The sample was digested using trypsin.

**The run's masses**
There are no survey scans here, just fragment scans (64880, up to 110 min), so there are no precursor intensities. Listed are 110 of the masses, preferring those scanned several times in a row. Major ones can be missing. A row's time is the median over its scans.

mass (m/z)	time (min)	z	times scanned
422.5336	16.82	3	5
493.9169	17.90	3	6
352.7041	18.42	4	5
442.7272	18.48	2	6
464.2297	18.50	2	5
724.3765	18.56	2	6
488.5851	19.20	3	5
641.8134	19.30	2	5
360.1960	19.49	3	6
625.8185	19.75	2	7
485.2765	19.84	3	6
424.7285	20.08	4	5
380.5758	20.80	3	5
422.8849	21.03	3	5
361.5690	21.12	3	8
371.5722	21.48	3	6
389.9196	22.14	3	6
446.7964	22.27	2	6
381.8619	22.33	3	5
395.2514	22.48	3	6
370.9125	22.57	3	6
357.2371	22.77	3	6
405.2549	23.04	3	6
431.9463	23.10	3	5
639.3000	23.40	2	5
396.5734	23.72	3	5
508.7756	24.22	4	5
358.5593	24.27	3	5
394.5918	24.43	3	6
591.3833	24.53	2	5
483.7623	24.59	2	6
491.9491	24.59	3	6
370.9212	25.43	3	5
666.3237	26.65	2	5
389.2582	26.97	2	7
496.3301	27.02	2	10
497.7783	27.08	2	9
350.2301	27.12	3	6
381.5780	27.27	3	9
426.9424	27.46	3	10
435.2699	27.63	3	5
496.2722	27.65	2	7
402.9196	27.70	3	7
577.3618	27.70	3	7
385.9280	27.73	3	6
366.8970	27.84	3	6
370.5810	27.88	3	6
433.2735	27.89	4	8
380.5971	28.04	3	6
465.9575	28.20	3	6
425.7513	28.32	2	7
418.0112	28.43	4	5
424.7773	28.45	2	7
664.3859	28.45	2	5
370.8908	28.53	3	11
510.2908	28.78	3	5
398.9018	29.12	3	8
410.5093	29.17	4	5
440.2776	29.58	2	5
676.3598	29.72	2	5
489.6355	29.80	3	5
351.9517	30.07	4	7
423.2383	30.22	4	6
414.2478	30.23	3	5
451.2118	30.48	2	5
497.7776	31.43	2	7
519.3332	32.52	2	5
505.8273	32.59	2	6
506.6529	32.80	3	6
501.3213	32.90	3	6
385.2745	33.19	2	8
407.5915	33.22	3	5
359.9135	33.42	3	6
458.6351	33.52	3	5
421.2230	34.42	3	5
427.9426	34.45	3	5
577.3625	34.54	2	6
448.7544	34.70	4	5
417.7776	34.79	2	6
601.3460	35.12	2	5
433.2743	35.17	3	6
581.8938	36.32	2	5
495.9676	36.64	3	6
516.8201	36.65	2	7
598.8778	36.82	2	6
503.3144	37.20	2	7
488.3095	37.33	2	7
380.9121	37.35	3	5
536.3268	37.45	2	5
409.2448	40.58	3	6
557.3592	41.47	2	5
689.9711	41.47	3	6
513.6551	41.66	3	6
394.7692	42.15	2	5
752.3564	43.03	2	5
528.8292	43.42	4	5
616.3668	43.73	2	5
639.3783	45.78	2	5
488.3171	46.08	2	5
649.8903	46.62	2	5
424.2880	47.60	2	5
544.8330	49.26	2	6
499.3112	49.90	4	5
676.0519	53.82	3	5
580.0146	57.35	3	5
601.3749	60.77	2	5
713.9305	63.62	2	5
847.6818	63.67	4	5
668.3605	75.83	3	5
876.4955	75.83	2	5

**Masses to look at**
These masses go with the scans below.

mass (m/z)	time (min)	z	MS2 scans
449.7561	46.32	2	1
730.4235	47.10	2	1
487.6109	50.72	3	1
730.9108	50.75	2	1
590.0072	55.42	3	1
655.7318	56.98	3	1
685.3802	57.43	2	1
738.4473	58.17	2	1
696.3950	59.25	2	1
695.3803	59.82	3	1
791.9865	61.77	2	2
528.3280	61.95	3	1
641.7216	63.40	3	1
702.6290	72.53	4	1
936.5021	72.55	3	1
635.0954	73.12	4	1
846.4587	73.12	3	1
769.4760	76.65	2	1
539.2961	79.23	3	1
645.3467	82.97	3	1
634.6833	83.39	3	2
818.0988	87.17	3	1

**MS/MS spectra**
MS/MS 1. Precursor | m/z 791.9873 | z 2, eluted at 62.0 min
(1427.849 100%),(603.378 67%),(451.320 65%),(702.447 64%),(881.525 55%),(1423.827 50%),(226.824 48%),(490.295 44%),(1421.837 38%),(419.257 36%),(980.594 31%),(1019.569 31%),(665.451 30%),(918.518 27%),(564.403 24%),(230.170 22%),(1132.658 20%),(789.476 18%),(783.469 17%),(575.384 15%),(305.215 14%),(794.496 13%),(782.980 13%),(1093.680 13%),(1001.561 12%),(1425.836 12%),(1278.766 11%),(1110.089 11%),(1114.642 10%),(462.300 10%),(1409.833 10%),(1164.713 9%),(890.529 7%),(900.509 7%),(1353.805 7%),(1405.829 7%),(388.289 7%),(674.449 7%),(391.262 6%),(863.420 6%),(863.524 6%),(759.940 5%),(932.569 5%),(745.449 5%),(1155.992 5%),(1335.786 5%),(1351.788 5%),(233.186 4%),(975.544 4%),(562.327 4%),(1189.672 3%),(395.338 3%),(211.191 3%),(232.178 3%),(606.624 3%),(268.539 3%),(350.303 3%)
Candidate: [TMTpro]-NALVSETIK[TMTpro]
Confidence: secure, 99%
Annotation: {"cleaved tag": 305.215, "a1": 391.262, "b1": 419.257, "y1": 451.320, "a2": 462.300, "b2": 490.295, "y2": 564.403, "a3": 575.384, "b3": 603.378, "y3": 665.451, "a4": 674.449, "b4": 702.447, "prec-H2O++": 782.980, "prec-NH3++": 783.469, "b5": 789.476, "y4": 794.496, "y5": 881.525, "a6": 890.529, "b6-H2O": 900.509, "b6": 918.518, "y6": 980.594, "b7-H2O": 1001.561, "b7": 1019.569, "y7": 1093.680, "b8-H2O": 1114.642, "b8": 1132.658, "y8": 1164.713}

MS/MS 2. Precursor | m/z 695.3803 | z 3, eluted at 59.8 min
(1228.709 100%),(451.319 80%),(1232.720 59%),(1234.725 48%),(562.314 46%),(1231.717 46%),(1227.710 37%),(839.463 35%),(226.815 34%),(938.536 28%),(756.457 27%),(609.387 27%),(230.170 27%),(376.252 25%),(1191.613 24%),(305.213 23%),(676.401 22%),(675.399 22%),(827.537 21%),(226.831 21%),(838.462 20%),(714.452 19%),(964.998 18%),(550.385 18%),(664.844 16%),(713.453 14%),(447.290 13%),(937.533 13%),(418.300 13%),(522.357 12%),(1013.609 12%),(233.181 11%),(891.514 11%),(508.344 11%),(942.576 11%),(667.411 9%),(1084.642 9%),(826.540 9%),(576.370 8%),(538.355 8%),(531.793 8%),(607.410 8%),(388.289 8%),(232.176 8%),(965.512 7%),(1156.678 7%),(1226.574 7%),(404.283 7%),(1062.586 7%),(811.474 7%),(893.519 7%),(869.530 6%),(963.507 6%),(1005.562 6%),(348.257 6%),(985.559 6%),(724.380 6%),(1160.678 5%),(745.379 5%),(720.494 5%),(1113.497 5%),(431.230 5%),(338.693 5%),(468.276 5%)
Candidate: [TMTpro]-ISALSDNGEHFSAK[TMTpro]
Confidence: secure, 99%
Annotation: {"cleaved tag": 305.213, "b1": 418.300, "y1": 451.319, "y2": 522.357, "b3": 576.370, "y3": 609.387, "b10++": 664.844, "y4": 756.457, "b6": 891.514, "y5": 893.519, "b7": 1005.562, "b8": 1062.586, "b9": 1191.613}

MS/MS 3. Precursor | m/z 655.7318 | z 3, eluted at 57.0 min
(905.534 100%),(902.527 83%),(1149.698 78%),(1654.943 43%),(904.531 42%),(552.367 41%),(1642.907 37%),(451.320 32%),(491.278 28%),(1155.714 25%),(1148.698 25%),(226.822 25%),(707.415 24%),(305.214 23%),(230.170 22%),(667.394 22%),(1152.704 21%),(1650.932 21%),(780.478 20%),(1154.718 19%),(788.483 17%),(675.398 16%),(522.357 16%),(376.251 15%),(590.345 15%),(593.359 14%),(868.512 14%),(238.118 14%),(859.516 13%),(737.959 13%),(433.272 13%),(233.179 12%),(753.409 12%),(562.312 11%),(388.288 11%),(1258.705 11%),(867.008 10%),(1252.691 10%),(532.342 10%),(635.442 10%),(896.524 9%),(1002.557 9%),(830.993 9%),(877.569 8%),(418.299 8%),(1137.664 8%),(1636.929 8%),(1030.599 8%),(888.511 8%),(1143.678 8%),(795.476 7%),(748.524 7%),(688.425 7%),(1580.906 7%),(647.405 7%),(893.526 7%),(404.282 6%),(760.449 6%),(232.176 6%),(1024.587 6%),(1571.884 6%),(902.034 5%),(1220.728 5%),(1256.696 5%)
Candidate: [TMTpro]-ADVYK[TMTpro]IDTK[TMTpro]
Confidence: secure, 99%
Annotation: {"cleaved tag": 305.214, "b1": 376.251, "y1": 451.320, "b2": 491.278, "y2": 552.367, "b3": 590.345, "b5++": 593.359, "y3": 667.394, "y6++": 688.425, "b7++": 707.415, "y7++": 737.959, "b4": 753.409, "y4": 780.478, "y8++": 795.476}

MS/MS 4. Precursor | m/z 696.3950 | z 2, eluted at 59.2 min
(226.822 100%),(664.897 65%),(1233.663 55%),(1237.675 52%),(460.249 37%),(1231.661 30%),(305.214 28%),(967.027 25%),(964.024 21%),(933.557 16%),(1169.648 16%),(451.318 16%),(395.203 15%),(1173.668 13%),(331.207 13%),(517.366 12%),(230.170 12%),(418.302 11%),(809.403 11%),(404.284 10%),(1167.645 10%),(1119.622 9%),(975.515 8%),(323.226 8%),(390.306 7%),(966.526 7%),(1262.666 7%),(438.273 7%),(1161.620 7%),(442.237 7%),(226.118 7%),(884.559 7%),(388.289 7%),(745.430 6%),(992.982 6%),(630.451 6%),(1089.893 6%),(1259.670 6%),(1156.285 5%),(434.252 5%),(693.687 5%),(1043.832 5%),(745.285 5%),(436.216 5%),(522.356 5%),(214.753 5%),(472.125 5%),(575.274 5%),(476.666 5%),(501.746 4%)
Candidate: unassigned

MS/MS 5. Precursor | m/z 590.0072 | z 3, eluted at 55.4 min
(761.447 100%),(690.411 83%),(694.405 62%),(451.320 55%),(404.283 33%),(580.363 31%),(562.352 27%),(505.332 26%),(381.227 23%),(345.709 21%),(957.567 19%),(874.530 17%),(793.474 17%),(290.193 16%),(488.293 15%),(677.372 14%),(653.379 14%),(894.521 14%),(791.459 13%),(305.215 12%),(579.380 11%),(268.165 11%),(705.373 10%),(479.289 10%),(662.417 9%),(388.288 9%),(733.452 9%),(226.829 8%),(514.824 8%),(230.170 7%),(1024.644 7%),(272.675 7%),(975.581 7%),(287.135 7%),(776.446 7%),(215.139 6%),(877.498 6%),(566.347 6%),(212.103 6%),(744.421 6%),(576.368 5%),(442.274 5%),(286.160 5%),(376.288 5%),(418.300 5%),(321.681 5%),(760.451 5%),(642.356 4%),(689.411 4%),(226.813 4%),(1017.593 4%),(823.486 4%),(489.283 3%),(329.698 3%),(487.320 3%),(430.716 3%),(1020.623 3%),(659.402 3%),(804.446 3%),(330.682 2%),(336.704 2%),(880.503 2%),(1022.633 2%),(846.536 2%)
Candidate: [TMTpro]-ISATNPGGLSDK[TMTpro]
Confidence: secure, 98%
Annotation: {"cleaved tag": 305.215, "b1": 418.300, "y1": 451.320, "b2-H2O": 487.320, "y7++": 489.283, "b2": 505.332, "y2": 566.347, "b3": 576.368, "y3": 653.379, "b4-H2O": 659.402, "b5": 791.459, "y5": 823.486, "y6": 880.503}
Apparently also in the isolation window: [TMTpro]-VTGQALTVNEK[TMTpro], charge 3, m/z 590.02; its peaks: b3 562.352, y2 580.363, b4 690.411, y3 694.405, b5 761.447, y4 793.474, b6 874.530, y5 894.521, b7 975.581

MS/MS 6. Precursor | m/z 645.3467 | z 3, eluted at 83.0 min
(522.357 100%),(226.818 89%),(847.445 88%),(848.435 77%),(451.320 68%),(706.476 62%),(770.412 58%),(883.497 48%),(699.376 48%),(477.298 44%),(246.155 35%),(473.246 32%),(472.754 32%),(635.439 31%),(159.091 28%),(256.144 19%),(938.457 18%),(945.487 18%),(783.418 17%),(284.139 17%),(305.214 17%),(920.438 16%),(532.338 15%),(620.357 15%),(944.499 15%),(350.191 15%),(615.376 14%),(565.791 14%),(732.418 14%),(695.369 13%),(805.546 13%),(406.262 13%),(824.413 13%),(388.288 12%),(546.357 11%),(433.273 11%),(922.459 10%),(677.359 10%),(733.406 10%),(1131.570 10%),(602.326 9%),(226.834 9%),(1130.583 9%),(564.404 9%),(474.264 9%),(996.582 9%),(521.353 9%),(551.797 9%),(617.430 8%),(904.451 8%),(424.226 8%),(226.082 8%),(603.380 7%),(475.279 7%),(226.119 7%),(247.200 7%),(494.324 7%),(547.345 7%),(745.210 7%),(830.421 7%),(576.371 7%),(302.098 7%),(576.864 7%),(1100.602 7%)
Candidate: [TMTpro]-TAW[Dioxidation]ENIIAPQLDAR
Confidence: probable, 90%
Annotation: {"imm W": 159.091, "y2": 246.155, "cleaved tag": 305.214, "y6++": 350.191, "b1": 406.262, "y4": 474.264, "b2": 477.298, "y5": 602.326, "b3-H2O": 677.359, "b3": 695.369, "y6": 699.376, "y7": 770.412, "b4": 824.413, "y8": 883.497, "b5-H2O": 920.438, "b5": 938.457, "y9": 996.582}

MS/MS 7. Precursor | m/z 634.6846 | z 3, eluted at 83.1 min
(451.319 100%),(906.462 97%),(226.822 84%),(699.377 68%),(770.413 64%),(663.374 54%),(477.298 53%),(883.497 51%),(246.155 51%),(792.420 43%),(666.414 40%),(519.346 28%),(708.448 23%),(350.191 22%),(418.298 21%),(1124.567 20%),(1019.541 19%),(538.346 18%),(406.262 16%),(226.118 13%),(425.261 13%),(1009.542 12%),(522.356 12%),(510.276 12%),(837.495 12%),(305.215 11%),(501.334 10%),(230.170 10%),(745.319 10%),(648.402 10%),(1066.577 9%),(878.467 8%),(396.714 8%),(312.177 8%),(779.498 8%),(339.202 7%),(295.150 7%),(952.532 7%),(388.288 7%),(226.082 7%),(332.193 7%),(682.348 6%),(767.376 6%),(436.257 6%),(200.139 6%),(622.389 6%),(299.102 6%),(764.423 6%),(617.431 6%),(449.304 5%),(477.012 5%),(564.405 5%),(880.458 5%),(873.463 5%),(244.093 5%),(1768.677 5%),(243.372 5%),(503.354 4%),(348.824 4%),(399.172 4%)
Compared with scan 6, the neutral mass is about 31.99 Da lighter. The peaks in common include that scan's b1, b2, y2, y6, y6++, y7 and y8. Shifted by that mass: scan 6's b3 to 663.374, b4 to 792.420, b5 to 906.462.
Candidate: [TMTpro]-TAWENIIAPQLDAR
Confidence: secure, 99%
Annotation: {"EN-H2O internal": 226.082, "PQ internal": 226.118, "EN internal": 244.093, "y2": 246.155, "cleaved tag": 305.215, "PQL internal": 339.202, "y6++": 350.191, "b1": 406.262, "a2": 449.304, "b2": 477.298, "b3": 663.374, "y6-NH3": 682.348, "y6": 699.377, "a4": 764.423, "y7": 770.413, "b4": 792.420, "a5": 878.467, "y8": 883.497, "b5": 906.462, "b6": 1019.541}
Apparently also in the isolation window: [TMTpro]-ITFIDGDEGILLHR, charge 3, m/z 635.03; its peaks: y2 312.177, y3 425.261, b2 519.346, y4 538.346, b3 666.414, y6 708.448, b4 779.498, y7 837.495, y9 1009.542, b7 1066.577, y10 1124.567

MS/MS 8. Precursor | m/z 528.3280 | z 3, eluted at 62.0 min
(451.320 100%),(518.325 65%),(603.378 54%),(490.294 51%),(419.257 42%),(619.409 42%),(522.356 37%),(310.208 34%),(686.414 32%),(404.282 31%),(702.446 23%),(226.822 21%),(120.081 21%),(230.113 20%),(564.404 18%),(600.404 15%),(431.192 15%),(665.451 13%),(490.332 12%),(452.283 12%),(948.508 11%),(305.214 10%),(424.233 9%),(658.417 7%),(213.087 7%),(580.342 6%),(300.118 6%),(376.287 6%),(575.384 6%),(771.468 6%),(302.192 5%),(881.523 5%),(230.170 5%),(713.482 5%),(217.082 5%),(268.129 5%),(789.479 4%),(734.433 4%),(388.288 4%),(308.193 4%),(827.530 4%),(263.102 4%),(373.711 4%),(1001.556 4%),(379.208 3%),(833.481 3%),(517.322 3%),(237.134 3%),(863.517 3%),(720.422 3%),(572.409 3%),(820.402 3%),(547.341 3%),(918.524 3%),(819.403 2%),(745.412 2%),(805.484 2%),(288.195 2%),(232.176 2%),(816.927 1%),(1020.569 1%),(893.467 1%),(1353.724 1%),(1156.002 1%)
The same neutral mass as scan 1, in a different charge state and at about the same time. The peaks in common include that scan's b3, b4, b5, b6, y1, y2, y3 and y5.
Candidate: [TMTpro]-NALVSETIK[TMTpro]
Confidence: secure, 99%
Annotation: {"cleaved tag": 305.214, "b1": 419.257, "y1": 451.320, "b2": 490.294, "y7++": 547.341, "y2": 564.404, "a3": 575.384, "b3": 603.378, "y3": 665.451, "b4": 702.446, "b5-H2O": 771.468, "b5": 789.479, "y5-H2O": 863.517, "y5": 881.523, "b6": 918.524, "b7-H2O": 1001.556}

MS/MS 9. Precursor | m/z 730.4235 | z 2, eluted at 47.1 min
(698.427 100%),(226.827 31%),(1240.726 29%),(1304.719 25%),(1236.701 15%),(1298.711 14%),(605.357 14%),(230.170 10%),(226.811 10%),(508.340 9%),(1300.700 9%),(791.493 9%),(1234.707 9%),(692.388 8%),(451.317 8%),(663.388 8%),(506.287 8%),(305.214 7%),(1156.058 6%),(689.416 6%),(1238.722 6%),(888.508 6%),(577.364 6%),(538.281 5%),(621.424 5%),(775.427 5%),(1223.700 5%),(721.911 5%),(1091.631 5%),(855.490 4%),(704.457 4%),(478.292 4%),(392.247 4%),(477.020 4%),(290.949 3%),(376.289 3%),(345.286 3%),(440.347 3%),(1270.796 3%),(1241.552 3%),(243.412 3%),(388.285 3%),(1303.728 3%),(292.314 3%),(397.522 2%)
Candidate: [TMTpro]-SNVSM[Oxidation]LGK[TMTpro]
Confidence: secure, 99%
Annotation: {"cleaved tag": 305.214, "b1": 392.247, "y1": 451.317, "a2": 478.292, "b2": 506.287, "y2": 508.340, "a3": 577.364, "b3": 605.357, "y3": 621.424, "b4": 692.388, "prec-CH4SO++": 698.427, "y4-CH4SO": 704.457, "prec-NH3++": 721.911, "b5-CH4SO": 775.427, "y5-CH4SO": 791.493, "y5": 855.490, "b6-CH4SO": 888.508}

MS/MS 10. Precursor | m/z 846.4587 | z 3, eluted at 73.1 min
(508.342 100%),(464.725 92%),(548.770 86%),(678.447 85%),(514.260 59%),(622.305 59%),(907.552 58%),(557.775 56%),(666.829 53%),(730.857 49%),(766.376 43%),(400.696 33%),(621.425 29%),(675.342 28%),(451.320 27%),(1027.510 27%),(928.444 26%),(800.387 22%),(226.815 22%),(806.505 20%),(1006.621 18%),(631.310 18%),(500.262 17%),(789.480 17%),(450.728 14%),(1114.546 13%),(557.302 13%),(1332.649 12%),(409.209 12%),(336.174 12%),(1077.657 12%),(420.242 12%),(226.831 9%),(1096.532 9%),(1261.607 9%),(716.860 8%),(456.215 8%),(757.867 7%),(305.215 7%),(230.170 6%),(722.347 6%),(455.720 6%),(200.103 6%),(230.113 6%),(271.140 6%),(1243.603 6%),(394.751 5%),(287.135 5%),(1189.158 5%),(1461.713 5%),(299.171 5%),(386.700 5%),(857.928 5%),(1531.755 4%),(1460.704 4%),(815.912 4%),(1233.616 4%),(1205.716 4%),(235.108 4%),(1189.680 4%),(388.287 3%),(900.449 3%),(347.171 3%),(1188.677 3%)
Candidate: [TMTpro]-DHNEQVSFAQAVTQGLGK[TMTpro]
Confidence: secure, 99%
Annotation: {"AQ internal": 200.103, "TQ internal": 230.113, "SF internal": 235.108, "AQA internal": 271.140, "TQG internal": 287.135, "QAV internal": 299.171, "cleaved tag": 305.215, "b3++": 336.174, "FAQ internal": 347.171, "b4++": 400.696, "b1": 420.242, "y1": 451.320, "b5-H2O++": 455.720, "b5-NH3++": 456.215, "b5++": 464.725, "y2": 508.342, "b6++": 514.260, "b7-H2O++": 548.770, "b2": 557.302, "b7++": 557.775, "y3": 621.425, "b8-H2O++": 622.305, "b8++": 631.310, "b9++": 666.829, "y4": 678.447, "b10-NH3++": 722.347, "b10++": 730.857, "b11-NH3++": 757.867, "b11++": 766.376, "y5-NH3": 789.480, "b4": 800.387, "y5": 806.505, "b12++": 815.912, "b13-NH3++": 857.928, "a5": 900.449, "y6": 907.552, "b5": 928.444, "y7": 1006.621, "b6": 1027.510, "y8": 1077.657, "b7-H2O": 1096.532, "b7": 1114.546, "y9": 1205.716, "a8": 1233.616, "b8-H2O": 1243.603, "b8": 1261.607, "b9": 1332.649, "b10": 1460.704, "b10 iso1": 1461.713, "b11": 1531.755}

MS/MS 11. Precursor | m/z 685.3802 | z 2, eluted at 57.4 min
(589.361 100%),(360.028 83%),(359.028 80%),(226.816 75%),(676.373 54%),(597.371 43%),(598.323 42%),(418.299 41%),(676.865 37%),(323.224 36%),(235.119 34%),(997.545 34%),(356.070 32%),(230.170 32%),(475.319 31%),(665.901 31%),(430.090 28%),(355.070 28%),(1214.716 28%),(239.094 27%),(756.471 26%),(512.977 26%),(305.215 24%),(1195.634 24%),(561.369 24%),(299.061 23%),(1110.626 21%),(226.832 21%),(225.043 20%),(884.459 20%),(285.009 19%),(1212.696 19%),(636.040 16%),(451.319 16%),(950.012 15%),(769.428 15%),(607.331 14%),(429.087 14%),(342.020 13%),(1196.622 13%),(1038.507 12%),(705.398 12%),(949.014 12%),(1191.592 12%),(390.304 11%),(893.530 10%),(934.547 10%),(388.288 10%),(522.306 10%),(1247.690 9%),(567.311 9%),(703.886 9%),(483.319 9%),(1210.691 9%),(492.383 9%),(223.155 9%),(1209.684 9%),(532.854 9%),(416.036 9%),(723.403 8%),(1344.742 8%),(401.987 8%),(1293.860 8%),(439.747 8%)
Candidate: unknown

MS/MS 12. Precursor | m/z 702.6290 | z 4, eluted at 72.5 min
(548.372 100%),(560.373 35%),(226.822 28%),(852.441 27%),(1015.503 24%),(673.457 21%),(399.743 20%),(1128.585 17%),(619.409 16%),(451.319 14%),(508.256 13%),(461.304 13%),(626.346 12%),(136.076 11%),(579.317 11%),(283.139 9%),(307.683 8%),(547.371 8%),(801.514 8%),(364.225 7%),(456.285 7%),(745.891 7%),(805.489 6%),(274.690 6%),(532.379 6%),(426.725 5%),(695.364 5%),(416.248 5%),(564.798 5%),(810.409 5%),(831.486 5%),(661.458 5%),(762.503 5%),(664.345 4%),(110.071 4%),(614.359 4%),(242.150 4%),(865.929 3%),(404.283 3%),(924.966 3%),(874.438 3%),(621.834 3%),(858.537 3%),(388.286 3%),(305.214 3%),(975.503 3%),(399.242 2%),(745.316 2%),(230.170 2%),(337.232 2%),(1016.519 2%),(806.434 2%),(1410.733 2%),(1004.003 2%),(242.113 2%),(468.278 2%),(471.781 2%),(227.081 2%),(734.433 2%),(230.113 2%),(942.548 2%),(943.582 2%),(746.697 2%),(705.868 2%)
Candidate: [TMTpro]-VGVLQGTTQETFGNEHWAPK[TMTpro]
Confidence: secure, 99%
Annotation: {"imm H": 110.071, "TQ internal": 230.113, "LQ internal": 242.150, "y2++": 274.690, "cleaved tag": 305.214, "b1": 404.283, "y1": 451.319, "b2": 461.304, "y5++": 471.781, "a3": 532.379, "y2": 548.372, "b3": 560.373, "y3": 619.409, "y8++": 621.834, "b4": 673.457, "y9++": 695.364, "y10++": 745.891, "b5": 801.514, "y4": 805.489, "y11++": 810.409, "b6": 858.537, "y12-NH3++": 865.929, "y12++": 874.438, "y13++": 924.966, "y5": 942.548, "y15++": 1004.003}

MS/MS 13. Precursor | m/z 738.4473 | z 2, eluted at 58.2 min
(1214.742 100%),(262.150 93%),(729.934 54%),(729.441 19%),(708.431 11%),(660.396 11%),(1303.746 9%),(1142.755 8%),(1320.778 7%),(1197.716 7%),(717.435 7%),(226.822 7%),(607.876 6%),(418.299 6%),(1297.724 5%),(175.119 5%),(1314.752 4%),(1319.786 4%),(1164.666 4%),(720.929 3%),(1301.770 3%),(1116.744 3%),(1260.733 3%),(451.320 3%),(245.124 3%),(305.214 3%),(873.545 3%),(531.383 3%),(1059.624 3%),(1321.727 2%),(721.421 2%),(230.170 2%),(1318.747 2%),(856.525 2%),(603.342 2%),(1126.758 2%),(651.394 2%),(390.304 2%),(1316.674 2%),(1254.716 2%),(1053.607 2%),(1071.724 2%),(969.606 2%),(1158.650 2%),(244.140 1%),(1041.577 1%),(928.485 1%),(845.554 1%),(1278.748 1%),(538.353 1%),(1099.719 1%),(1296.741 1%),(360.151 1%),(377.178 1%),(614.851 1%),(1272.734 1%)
Candidate: [TMTpro]-IIGREIIDSR
Confidence: secure, 99%
Annotation: {"y1": 175.119, "y2-H2O": 244.140, "y2-NH3": 245.124, "y2": 262.150, "cleaved tag": 305.214, "y3-NH3": 360.151, "y3": 377.178, "a1": 390.304, "b1": 418.299, "b2": 531.383, "y5": 603.342, "b8++": 607.876, "b9++": 651.394, "prec-H2O++": 729.441, "prec-NH3++": 729.934, "a5": 845.554, "b5-NH3": 856.525, "b5": 873.545, "y8-NH3": 928.485, "b6-NH3": 969.606, "y9-NH3": 1041.577, "a7": 1071.724, "b7": 1099.719, "b8-NH3": 1197.716, "b8": 1214.742, "b9": 1301.770}

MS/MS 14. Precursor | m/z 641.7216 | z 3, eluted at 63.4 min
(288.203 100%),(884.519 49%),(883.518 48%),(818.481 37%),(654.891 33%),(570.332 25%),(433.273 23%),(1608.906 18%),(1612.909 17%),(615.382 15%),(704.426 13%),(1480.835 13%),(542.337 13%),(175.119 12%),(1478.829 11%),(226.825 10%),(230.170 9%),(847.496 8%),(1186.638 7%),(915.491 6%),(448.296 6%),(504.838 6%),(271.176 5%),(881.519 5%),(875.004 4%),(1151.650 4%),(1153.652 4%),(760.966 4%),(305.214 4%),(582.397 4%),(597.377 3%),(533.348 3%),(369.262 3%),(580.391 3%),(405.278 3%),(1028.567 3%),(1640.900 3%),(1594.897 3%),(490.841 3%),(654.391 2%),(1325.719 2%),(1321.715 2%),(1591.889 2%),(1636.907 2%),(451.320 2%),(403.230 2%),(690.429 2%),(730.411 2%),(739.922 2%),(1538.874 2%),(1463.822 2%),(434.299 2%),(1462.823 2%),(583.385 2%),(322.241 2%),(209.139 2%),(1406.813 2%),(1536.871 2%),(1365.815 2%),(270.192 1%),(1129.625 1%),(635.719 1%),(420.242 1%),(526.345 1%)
Candidate: [TMTpro]-K[TMTpro]GTLGQDVIDIR
Confidence: secure, 99%
Annotation: {"y1": 175.119, "y2-H2O": 270.192, "y2-NH3": 271.176, "y2": 288.203, "cleaved tag": 305.214, "b1++": 369.262, "y3": 403.230, "b3++": 448.296, "b4++": 504.838, "b5++": 533.348, "b6++": 597.377, "y5": 615.382, "prec-H2O+++": 635.719, "b7++": 654.891, "b8++": 704.426, "y6": 730.411, "b9++": 760.966, "b10++": 818.481, "y8": 915.491, "y9": 1028.567, "y10": 1129.625, "y11": 1186.638}

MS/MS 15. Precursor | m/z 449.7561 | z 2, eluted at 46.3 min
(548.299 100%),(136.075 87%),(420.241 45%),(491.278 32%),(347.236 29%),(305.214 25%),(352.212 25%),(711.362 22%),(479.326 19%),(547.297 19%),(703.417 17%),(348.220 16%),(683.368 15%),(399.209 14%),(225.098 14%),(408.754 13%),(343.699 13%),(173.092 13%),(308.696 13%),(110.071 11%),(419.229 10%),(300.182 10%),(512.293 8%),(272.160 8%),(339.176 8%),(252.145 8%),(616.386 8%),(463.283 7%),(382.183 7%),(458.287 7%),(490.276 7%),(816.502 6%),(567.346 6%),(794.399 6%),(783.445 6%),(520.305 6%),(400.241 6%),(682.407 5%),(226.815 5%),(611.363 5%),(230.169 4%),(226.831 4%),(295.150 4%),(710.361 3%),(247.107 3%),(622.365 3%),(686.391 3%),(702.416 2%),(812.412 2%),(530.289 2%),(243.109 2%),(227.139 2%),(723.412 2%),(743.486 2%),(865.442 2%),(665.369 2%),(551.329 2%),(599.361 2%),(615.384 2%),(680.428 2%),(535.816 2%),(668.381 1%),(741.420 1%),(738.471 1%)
Candidate: no reliable match

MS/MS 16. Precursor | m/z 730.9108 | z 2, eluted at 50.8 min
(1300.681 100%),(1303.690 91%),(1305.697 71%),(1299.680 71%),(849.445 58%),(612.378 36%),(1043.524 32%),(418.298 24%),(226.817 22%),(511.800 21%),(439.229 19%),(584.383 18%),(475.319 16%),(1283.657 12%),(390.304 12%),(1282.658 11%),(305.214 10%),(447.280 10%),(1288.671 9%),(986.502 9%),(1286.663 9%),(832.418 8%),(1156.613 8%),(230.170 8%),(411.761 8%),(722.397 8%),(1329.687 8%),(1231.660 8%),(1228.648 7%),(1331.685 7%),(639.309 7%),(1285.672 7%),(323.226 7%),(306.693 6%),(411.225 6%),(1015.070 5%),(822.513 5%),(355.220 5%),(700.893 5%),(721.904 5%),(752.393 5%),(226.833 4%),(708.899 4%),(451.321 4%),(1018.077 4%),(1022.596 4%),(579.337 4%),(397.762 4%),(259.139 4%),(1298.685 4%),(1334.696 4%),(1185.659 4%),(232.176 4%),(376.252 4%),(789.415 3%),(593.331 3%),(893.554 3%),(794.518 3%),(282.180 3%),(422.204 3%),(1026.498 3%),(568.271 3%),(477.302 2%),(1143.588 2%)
Candidate: [TMTpro]-LGHPLAEYTR
Confidence: secure, 99%
Annotation: {"y2-NH3": 259.139, "PLA internal": 282.180, "cleaved tag": 305.214, "a1": 390.304, "PLAE internal": 411.225, "b5++": 411.761, "b1": 418.298, "y3-NH3": 422.204, "y3": 439.229, "b6++": 447.280, "b2": 475.319, "b7++": 511.800, "y4": 568.271, "a3": 584.383, "b8++": 593.331, "b3": 612.378, "y5": 639.309, "prec-H2O++": 721.904, "prec-NH3++": 722.397, "y6": 752.393, "a5": 794.518, "b5": 822.513, "y7-NH3": 832.418, "y7": 849.445, "b6": 893.554, "y8": 986.502, "b7": 1022.596, "y9-NH3": 1026.498, "y9": 1043.524, "b8": 1185.659}

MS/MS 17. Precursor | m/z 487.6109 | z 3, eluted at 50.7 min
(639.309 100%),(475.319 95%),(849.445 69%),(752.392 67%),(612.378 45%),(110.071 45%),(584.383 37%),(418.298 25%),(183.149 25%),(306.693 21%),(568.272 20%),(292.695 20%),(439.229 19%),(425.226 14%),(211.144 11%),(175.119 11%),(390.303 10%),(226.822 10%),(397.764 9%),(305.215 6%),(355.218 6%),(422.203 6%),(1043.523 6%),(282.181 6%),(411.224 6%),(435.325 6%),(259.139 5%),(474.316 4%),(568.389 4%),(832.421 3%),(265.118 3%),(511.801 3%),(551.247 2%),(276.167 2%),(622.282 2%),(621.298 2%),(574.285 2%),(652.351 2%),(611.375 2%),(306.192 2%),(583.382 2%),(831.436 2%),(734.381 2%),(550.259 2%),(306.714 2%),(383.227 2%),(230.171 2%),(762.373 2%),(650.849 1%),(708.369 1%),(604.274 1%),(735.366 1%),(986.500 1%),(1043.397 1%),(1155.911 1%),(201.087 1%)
Same neutral mass as scan 16, in a different charge state and at about the same time. Recurring here: scan 16's b7++, y3, y4, y5, y6, y7, y8 and y9.
Candidate: [TMTpro]-LGHPLAEYTR
Confidence: secure, 99%
Annotation: {"imm H": 110.071, "y1": 175.119, "PL-CO internal": 183.149, "AE internal": 201.087, "PL internal": 211.144, "y2-NH3": 259.139, "YT internal": 265.118, "y2": 276.167, "PLA internal": 282.181, "cleaved tag": 305.215, "b3++": 306.693, "b4++": 355.218, "a1": 390.303, "PLAE internal": 411.224, "b1": 418.298, "y3-NH3": 422.203, "y7++": 425.226, "y3": 439.229, "b2": 475.319, "b7++": 511.801, "y4-H2O": 550.259, "y4-NH3": 551.247, "y4": 568.272, "PLAEY internal": 574.285, "a3": 584.383, "b3": 612.378, "y5-H2O": 621.298, "y5-NH3": 622.282, "y5": 639.309, "y6-H2O": 734.381, "y6-NH3": 735.366, "y6": 752.392, "y7-H2O": 831.436, "y7-NH3": 832.421, "y7": 849.445, "y8": 986.500, "y9": 1043.523}

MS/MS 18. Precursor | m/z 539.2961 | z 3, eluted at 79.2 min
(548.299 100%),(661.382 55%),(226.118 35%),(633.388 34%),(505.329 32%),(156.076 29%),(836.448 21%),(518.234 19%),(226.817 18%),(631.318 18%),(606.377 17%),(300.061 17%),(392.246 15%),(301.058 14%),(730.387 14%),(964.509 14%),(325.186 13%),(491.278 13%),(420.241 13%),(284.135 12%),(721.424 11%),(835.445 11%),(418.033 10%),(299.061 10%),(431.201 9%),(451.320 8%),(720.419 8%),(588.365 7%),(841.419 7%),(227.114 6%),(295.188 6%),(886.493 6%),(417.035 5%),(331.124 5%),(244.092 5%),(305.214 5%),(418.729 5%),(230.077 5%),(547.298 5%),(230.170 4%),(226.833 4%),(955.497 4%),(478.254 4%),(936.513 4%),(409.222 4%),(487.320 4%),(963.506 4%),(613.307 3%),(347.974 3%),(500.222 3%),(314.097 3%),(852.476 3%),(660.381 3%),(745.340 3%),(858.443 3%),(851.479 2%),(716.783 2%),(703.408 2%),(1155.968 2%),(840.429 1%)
Candidate: [TMTpro]-DAGIPQVLSFGAH
Confidence: secure, 99%
Annotation: {"y1": 156.076, "PQ internal": 226.118, "y2": 227.114, "y3": 284.135, "cleaved tag": 305.214, "PQV internal": 325.186, "a1": 392.246, "b1": 420.241, "y4": 431.201, "y9++": 478.254, "b2": 491.278, "y5-H2O": 500.222, "y5": 518.234, "b3": 548.299, "y6-H2O": 613.307, "y6": 631.318, "a4": 633.388, "b4": 661.382, "y7": 730.387, "y8-H2O": 840.429, "y8-NH3": 841.419, "y8": 858.443, "b6": 886.493, "y9": 955.497}

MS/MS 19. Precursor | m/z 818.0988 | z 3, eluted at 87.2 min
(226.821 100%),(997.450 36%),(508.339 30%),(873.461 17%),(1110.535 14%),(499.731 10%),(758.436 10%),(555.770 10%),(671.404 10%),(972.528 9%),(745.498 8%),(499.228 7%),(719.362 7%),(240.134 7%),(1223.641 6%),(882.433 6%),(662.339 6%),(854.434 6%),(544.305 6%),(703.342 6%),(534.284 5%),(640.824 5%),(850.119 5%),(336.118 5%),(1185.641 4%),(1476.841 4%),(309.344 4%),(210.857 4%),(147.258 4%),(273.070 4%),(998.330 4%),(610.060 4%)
Candidate: [TMTpro]-NDQGYDILGSLVDSYGK[TMTpro]
Confidence: secure, 99%
Annotation: {"GYD internal": 336.118, "y2": 508.339, "b2": 534.284, "b3": 662.339, "y3": 671.404, "b4": 719.362, "y4": 758.436, "a5": 854.434, "y5": 873.461, "b5": 882.433, "y6": 972.528, "b6": 997.450, "b7": 1110.535}

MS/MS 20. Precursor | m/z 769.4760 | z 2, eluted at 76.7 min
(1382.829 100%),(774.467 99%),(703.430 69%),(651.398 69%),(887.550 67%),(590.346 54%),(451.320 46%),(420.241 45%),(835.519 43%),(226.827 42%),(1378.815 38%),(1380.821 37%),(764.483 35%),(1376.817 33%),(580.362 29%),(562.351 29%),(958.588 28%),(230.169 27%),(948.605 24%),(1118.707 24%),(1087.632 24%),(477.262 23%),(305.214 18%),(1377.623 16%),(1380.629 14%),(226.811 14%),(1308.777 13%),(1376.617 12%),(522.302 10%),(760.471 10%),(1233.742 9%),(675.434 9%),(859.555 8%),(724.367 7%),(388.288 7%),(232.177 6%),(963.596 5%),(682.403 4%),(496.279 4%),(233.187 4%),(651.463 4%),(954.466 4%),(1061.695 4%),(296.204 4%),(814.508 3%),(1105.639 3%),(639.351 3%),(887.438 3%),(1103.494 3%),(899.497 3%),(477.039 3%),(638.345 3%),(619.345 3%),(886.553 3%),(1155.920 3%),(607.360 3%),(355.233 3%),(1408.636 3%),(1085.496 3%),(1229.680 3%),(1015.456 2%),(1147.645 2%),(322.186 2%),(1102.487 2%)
Candidate: [TMTpro]-DGLLAIAEK[TMTpro]
Confidence: secure, 99%
Annotation: {"cleaved tag": 305.214, "GLLA internal": 355.233, "b1": 420.241, "y1": 451.320, "b2": 477.262, "a3": 562.351, "y2": 580.362, "b3": 590.346, "y3": 651.398, "a4": 675.434, "b4": 703.430, "prec-H2O++": 760.471, "y4": 764.483, "b5": 774.467, "y5": 835.519, "a6": 859.555, "b6": 887.550, "y6": 948.605, "b7": 958.588, "y7": 1061.695, "b8": 1087.632, "y8": 1118.707}

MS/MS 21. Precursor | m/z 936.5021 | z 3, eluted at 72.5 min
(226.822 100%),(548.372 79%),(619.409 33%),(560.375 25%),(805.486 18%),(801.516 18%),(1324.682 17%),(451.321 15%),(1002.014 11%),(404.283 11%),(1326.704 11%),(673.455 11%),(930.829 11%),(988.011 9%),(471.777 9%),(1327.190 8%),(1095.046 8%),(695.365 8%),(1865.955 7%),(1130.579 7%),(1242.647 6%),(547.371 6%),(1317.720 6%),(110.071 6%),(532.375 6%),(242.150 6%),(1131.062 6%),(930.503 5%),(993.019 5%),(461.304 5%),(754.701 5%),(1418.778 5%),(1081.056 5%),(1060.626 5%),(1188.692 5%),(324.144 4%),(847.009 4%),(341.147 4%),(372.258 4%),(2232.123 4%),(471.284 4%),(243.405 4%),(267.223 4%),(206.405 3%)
Same neutral mass as scan 12, at another charge and at about the same time. Shared peaks include that scan's b4, b5, y1, y2, y3, y4, y5++ and y9++.
Candidate: [TMTpro]-VGVLQGTTQETFGNEHWAPK[TMTpro]
Confidence: secure, 99%
Annotation: {"imm H": 110.071, "LQ internal": 242.150, "HW internal": 324.144, "b1": 404.283, "y1": 451.321, "b2": 461.304, "y5++": 471.777, "a3": 532.375, "y2": 548.372, "b3": 560.375, "y3": 619.409, "b4": 673.455, "y9++": 695.365, "b5": 801.516, "y4": 805.486, "prec-H2O+++": 930.503, "prec-NH3+++": 930.829, "b16++": 1002.014, "b8": 1060.626, "b17++": 1095.046, "b18++": 1130.579, "b9": 1188.692, "y8": 1242.647, "b10": 1317.720, "b11": 1418.778, "b15": 1865.955}

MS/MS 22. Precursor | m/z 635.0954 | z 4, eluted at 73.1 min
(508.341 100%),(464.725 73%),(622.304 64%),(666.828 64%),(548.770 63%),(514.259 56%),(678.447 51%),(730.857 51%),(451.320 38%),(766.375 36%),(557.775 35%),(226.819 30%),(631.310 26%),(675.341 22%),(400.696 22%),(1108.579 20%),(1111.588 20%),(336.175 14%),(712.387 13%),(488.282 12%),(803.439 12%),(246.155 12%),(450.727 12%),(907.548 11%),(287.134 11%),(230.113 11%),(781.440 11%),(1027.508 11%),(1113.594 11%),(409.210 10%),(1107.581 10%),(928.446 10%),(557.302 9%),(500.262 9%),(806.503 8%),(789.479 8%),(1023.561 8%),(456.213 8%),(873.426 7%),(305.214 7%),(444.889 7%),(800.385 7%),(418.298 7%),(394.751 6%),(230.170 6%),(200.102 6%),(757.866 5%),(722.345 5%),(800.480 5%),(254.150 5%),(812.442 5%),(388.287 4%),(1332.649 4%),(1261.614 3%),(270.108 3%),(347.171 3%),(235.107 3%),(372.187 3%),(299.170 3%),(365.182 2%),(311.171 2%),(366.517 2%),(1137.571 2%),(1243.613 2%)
Same neutral mass as scan 10, at another charge and at about the same time. Recurring here: scan 10's b9++, b10++, b11++, y1, y2, y4, y5 and y6.
Candidate: [TMTpro]-DHNEQVSFAQAVTQGLGK[TMTpro]
Confidence: secure, 99%
Annotation: {"AQ internal": 200.102, "TQ internal": 230.113, "SF internal": 235.107, "TQG internal": 287.134, "QAV internal": 299.170, "cleaved tag": 305.214, "b3++": 336.175, "FAQ internal": 347.171, "b4++": 400.696, "y1": 451.320, "b5-NH3++": 456.213, "b5++": 464.725, "y2": 508.341, "b6++": 514.259, "b7-H2O++": 548.770, "b2": 557.302, "b7++": 557.775, "b8-H2O++": 622.304, "b8++": 631.310, "b9++": 666.828, "y4": 678.447, "b10-NH3++": 722.345, "b10++": 730.857, "b11-NH3++": 757.866, "b11++": 766.375, "y5-NH3": 789.479, "b4": 800.385, "y5": 806.503, "y6": 907.548, "b5": 928.446, "b6": 1027.508, "b8": 1261.614, "b9": 1332.649}

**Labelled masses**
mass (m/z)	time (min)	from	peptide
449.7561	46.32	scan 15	unknown
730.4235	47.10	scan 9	[TMTpro]-SNVSM[Oxidation]LGK[TMTpro]
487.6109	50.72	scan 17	[TMTpro]-LGHPLAEYTR
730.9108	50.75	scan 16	[TMTpro]-LGHPLAEYTR
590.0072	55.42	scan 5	[TMTpro]-ISATNPGGLSDK[TMTpro]
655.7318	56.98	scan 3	[TMTpro]-ADVYK[TMTpro]IDTK[TMTpro]
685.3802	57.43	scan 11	unknown
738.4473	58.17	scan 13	[TMTpro]-IIGREIIDSR
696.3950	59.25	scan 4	unknown
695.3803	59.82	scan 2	[TMTpro]-ISALSDNGEHFSAK[TMTpro]
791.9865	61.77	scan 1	[TMTpro]-NALVSETIK[TMTpro]
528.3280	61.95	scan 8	[TMTpro]-NALVSETIK[TMTpro]
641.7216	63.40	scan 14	[TMTpro]-K[TMTpro]GTLGQDVIDIR
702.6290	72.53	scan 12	[TMTpro]-VGVLQGTTQETFGNEHWAPK[TMTpro]
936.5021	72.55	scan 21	[TMTpro]-VGVLQGTTQETFGNEHWAPK[TMTpro]
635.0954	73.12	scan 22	[TMTpro]-DHNEQVSFAQAVTQGLGK[TMTpro]
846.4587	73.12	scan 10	[TMTpro]-DHNEQVSFAQAVTQGLGK[TMTpro]
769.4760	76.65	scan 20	[TMTpro]-DGLLAIAEK[TMTpro]
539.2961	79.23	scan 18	[TMTpro]-DAGIPQVLSFGAH
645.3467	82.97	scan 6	[TMTpro]-TAW[Dioxidation]ENIIAPQLDAR
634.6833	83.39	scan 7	[TMTpro]-TAWENIIAPQLDAR
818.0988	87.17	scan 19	[TMTpro]-NDQGYDILGSLVDSYGK[TMTpro]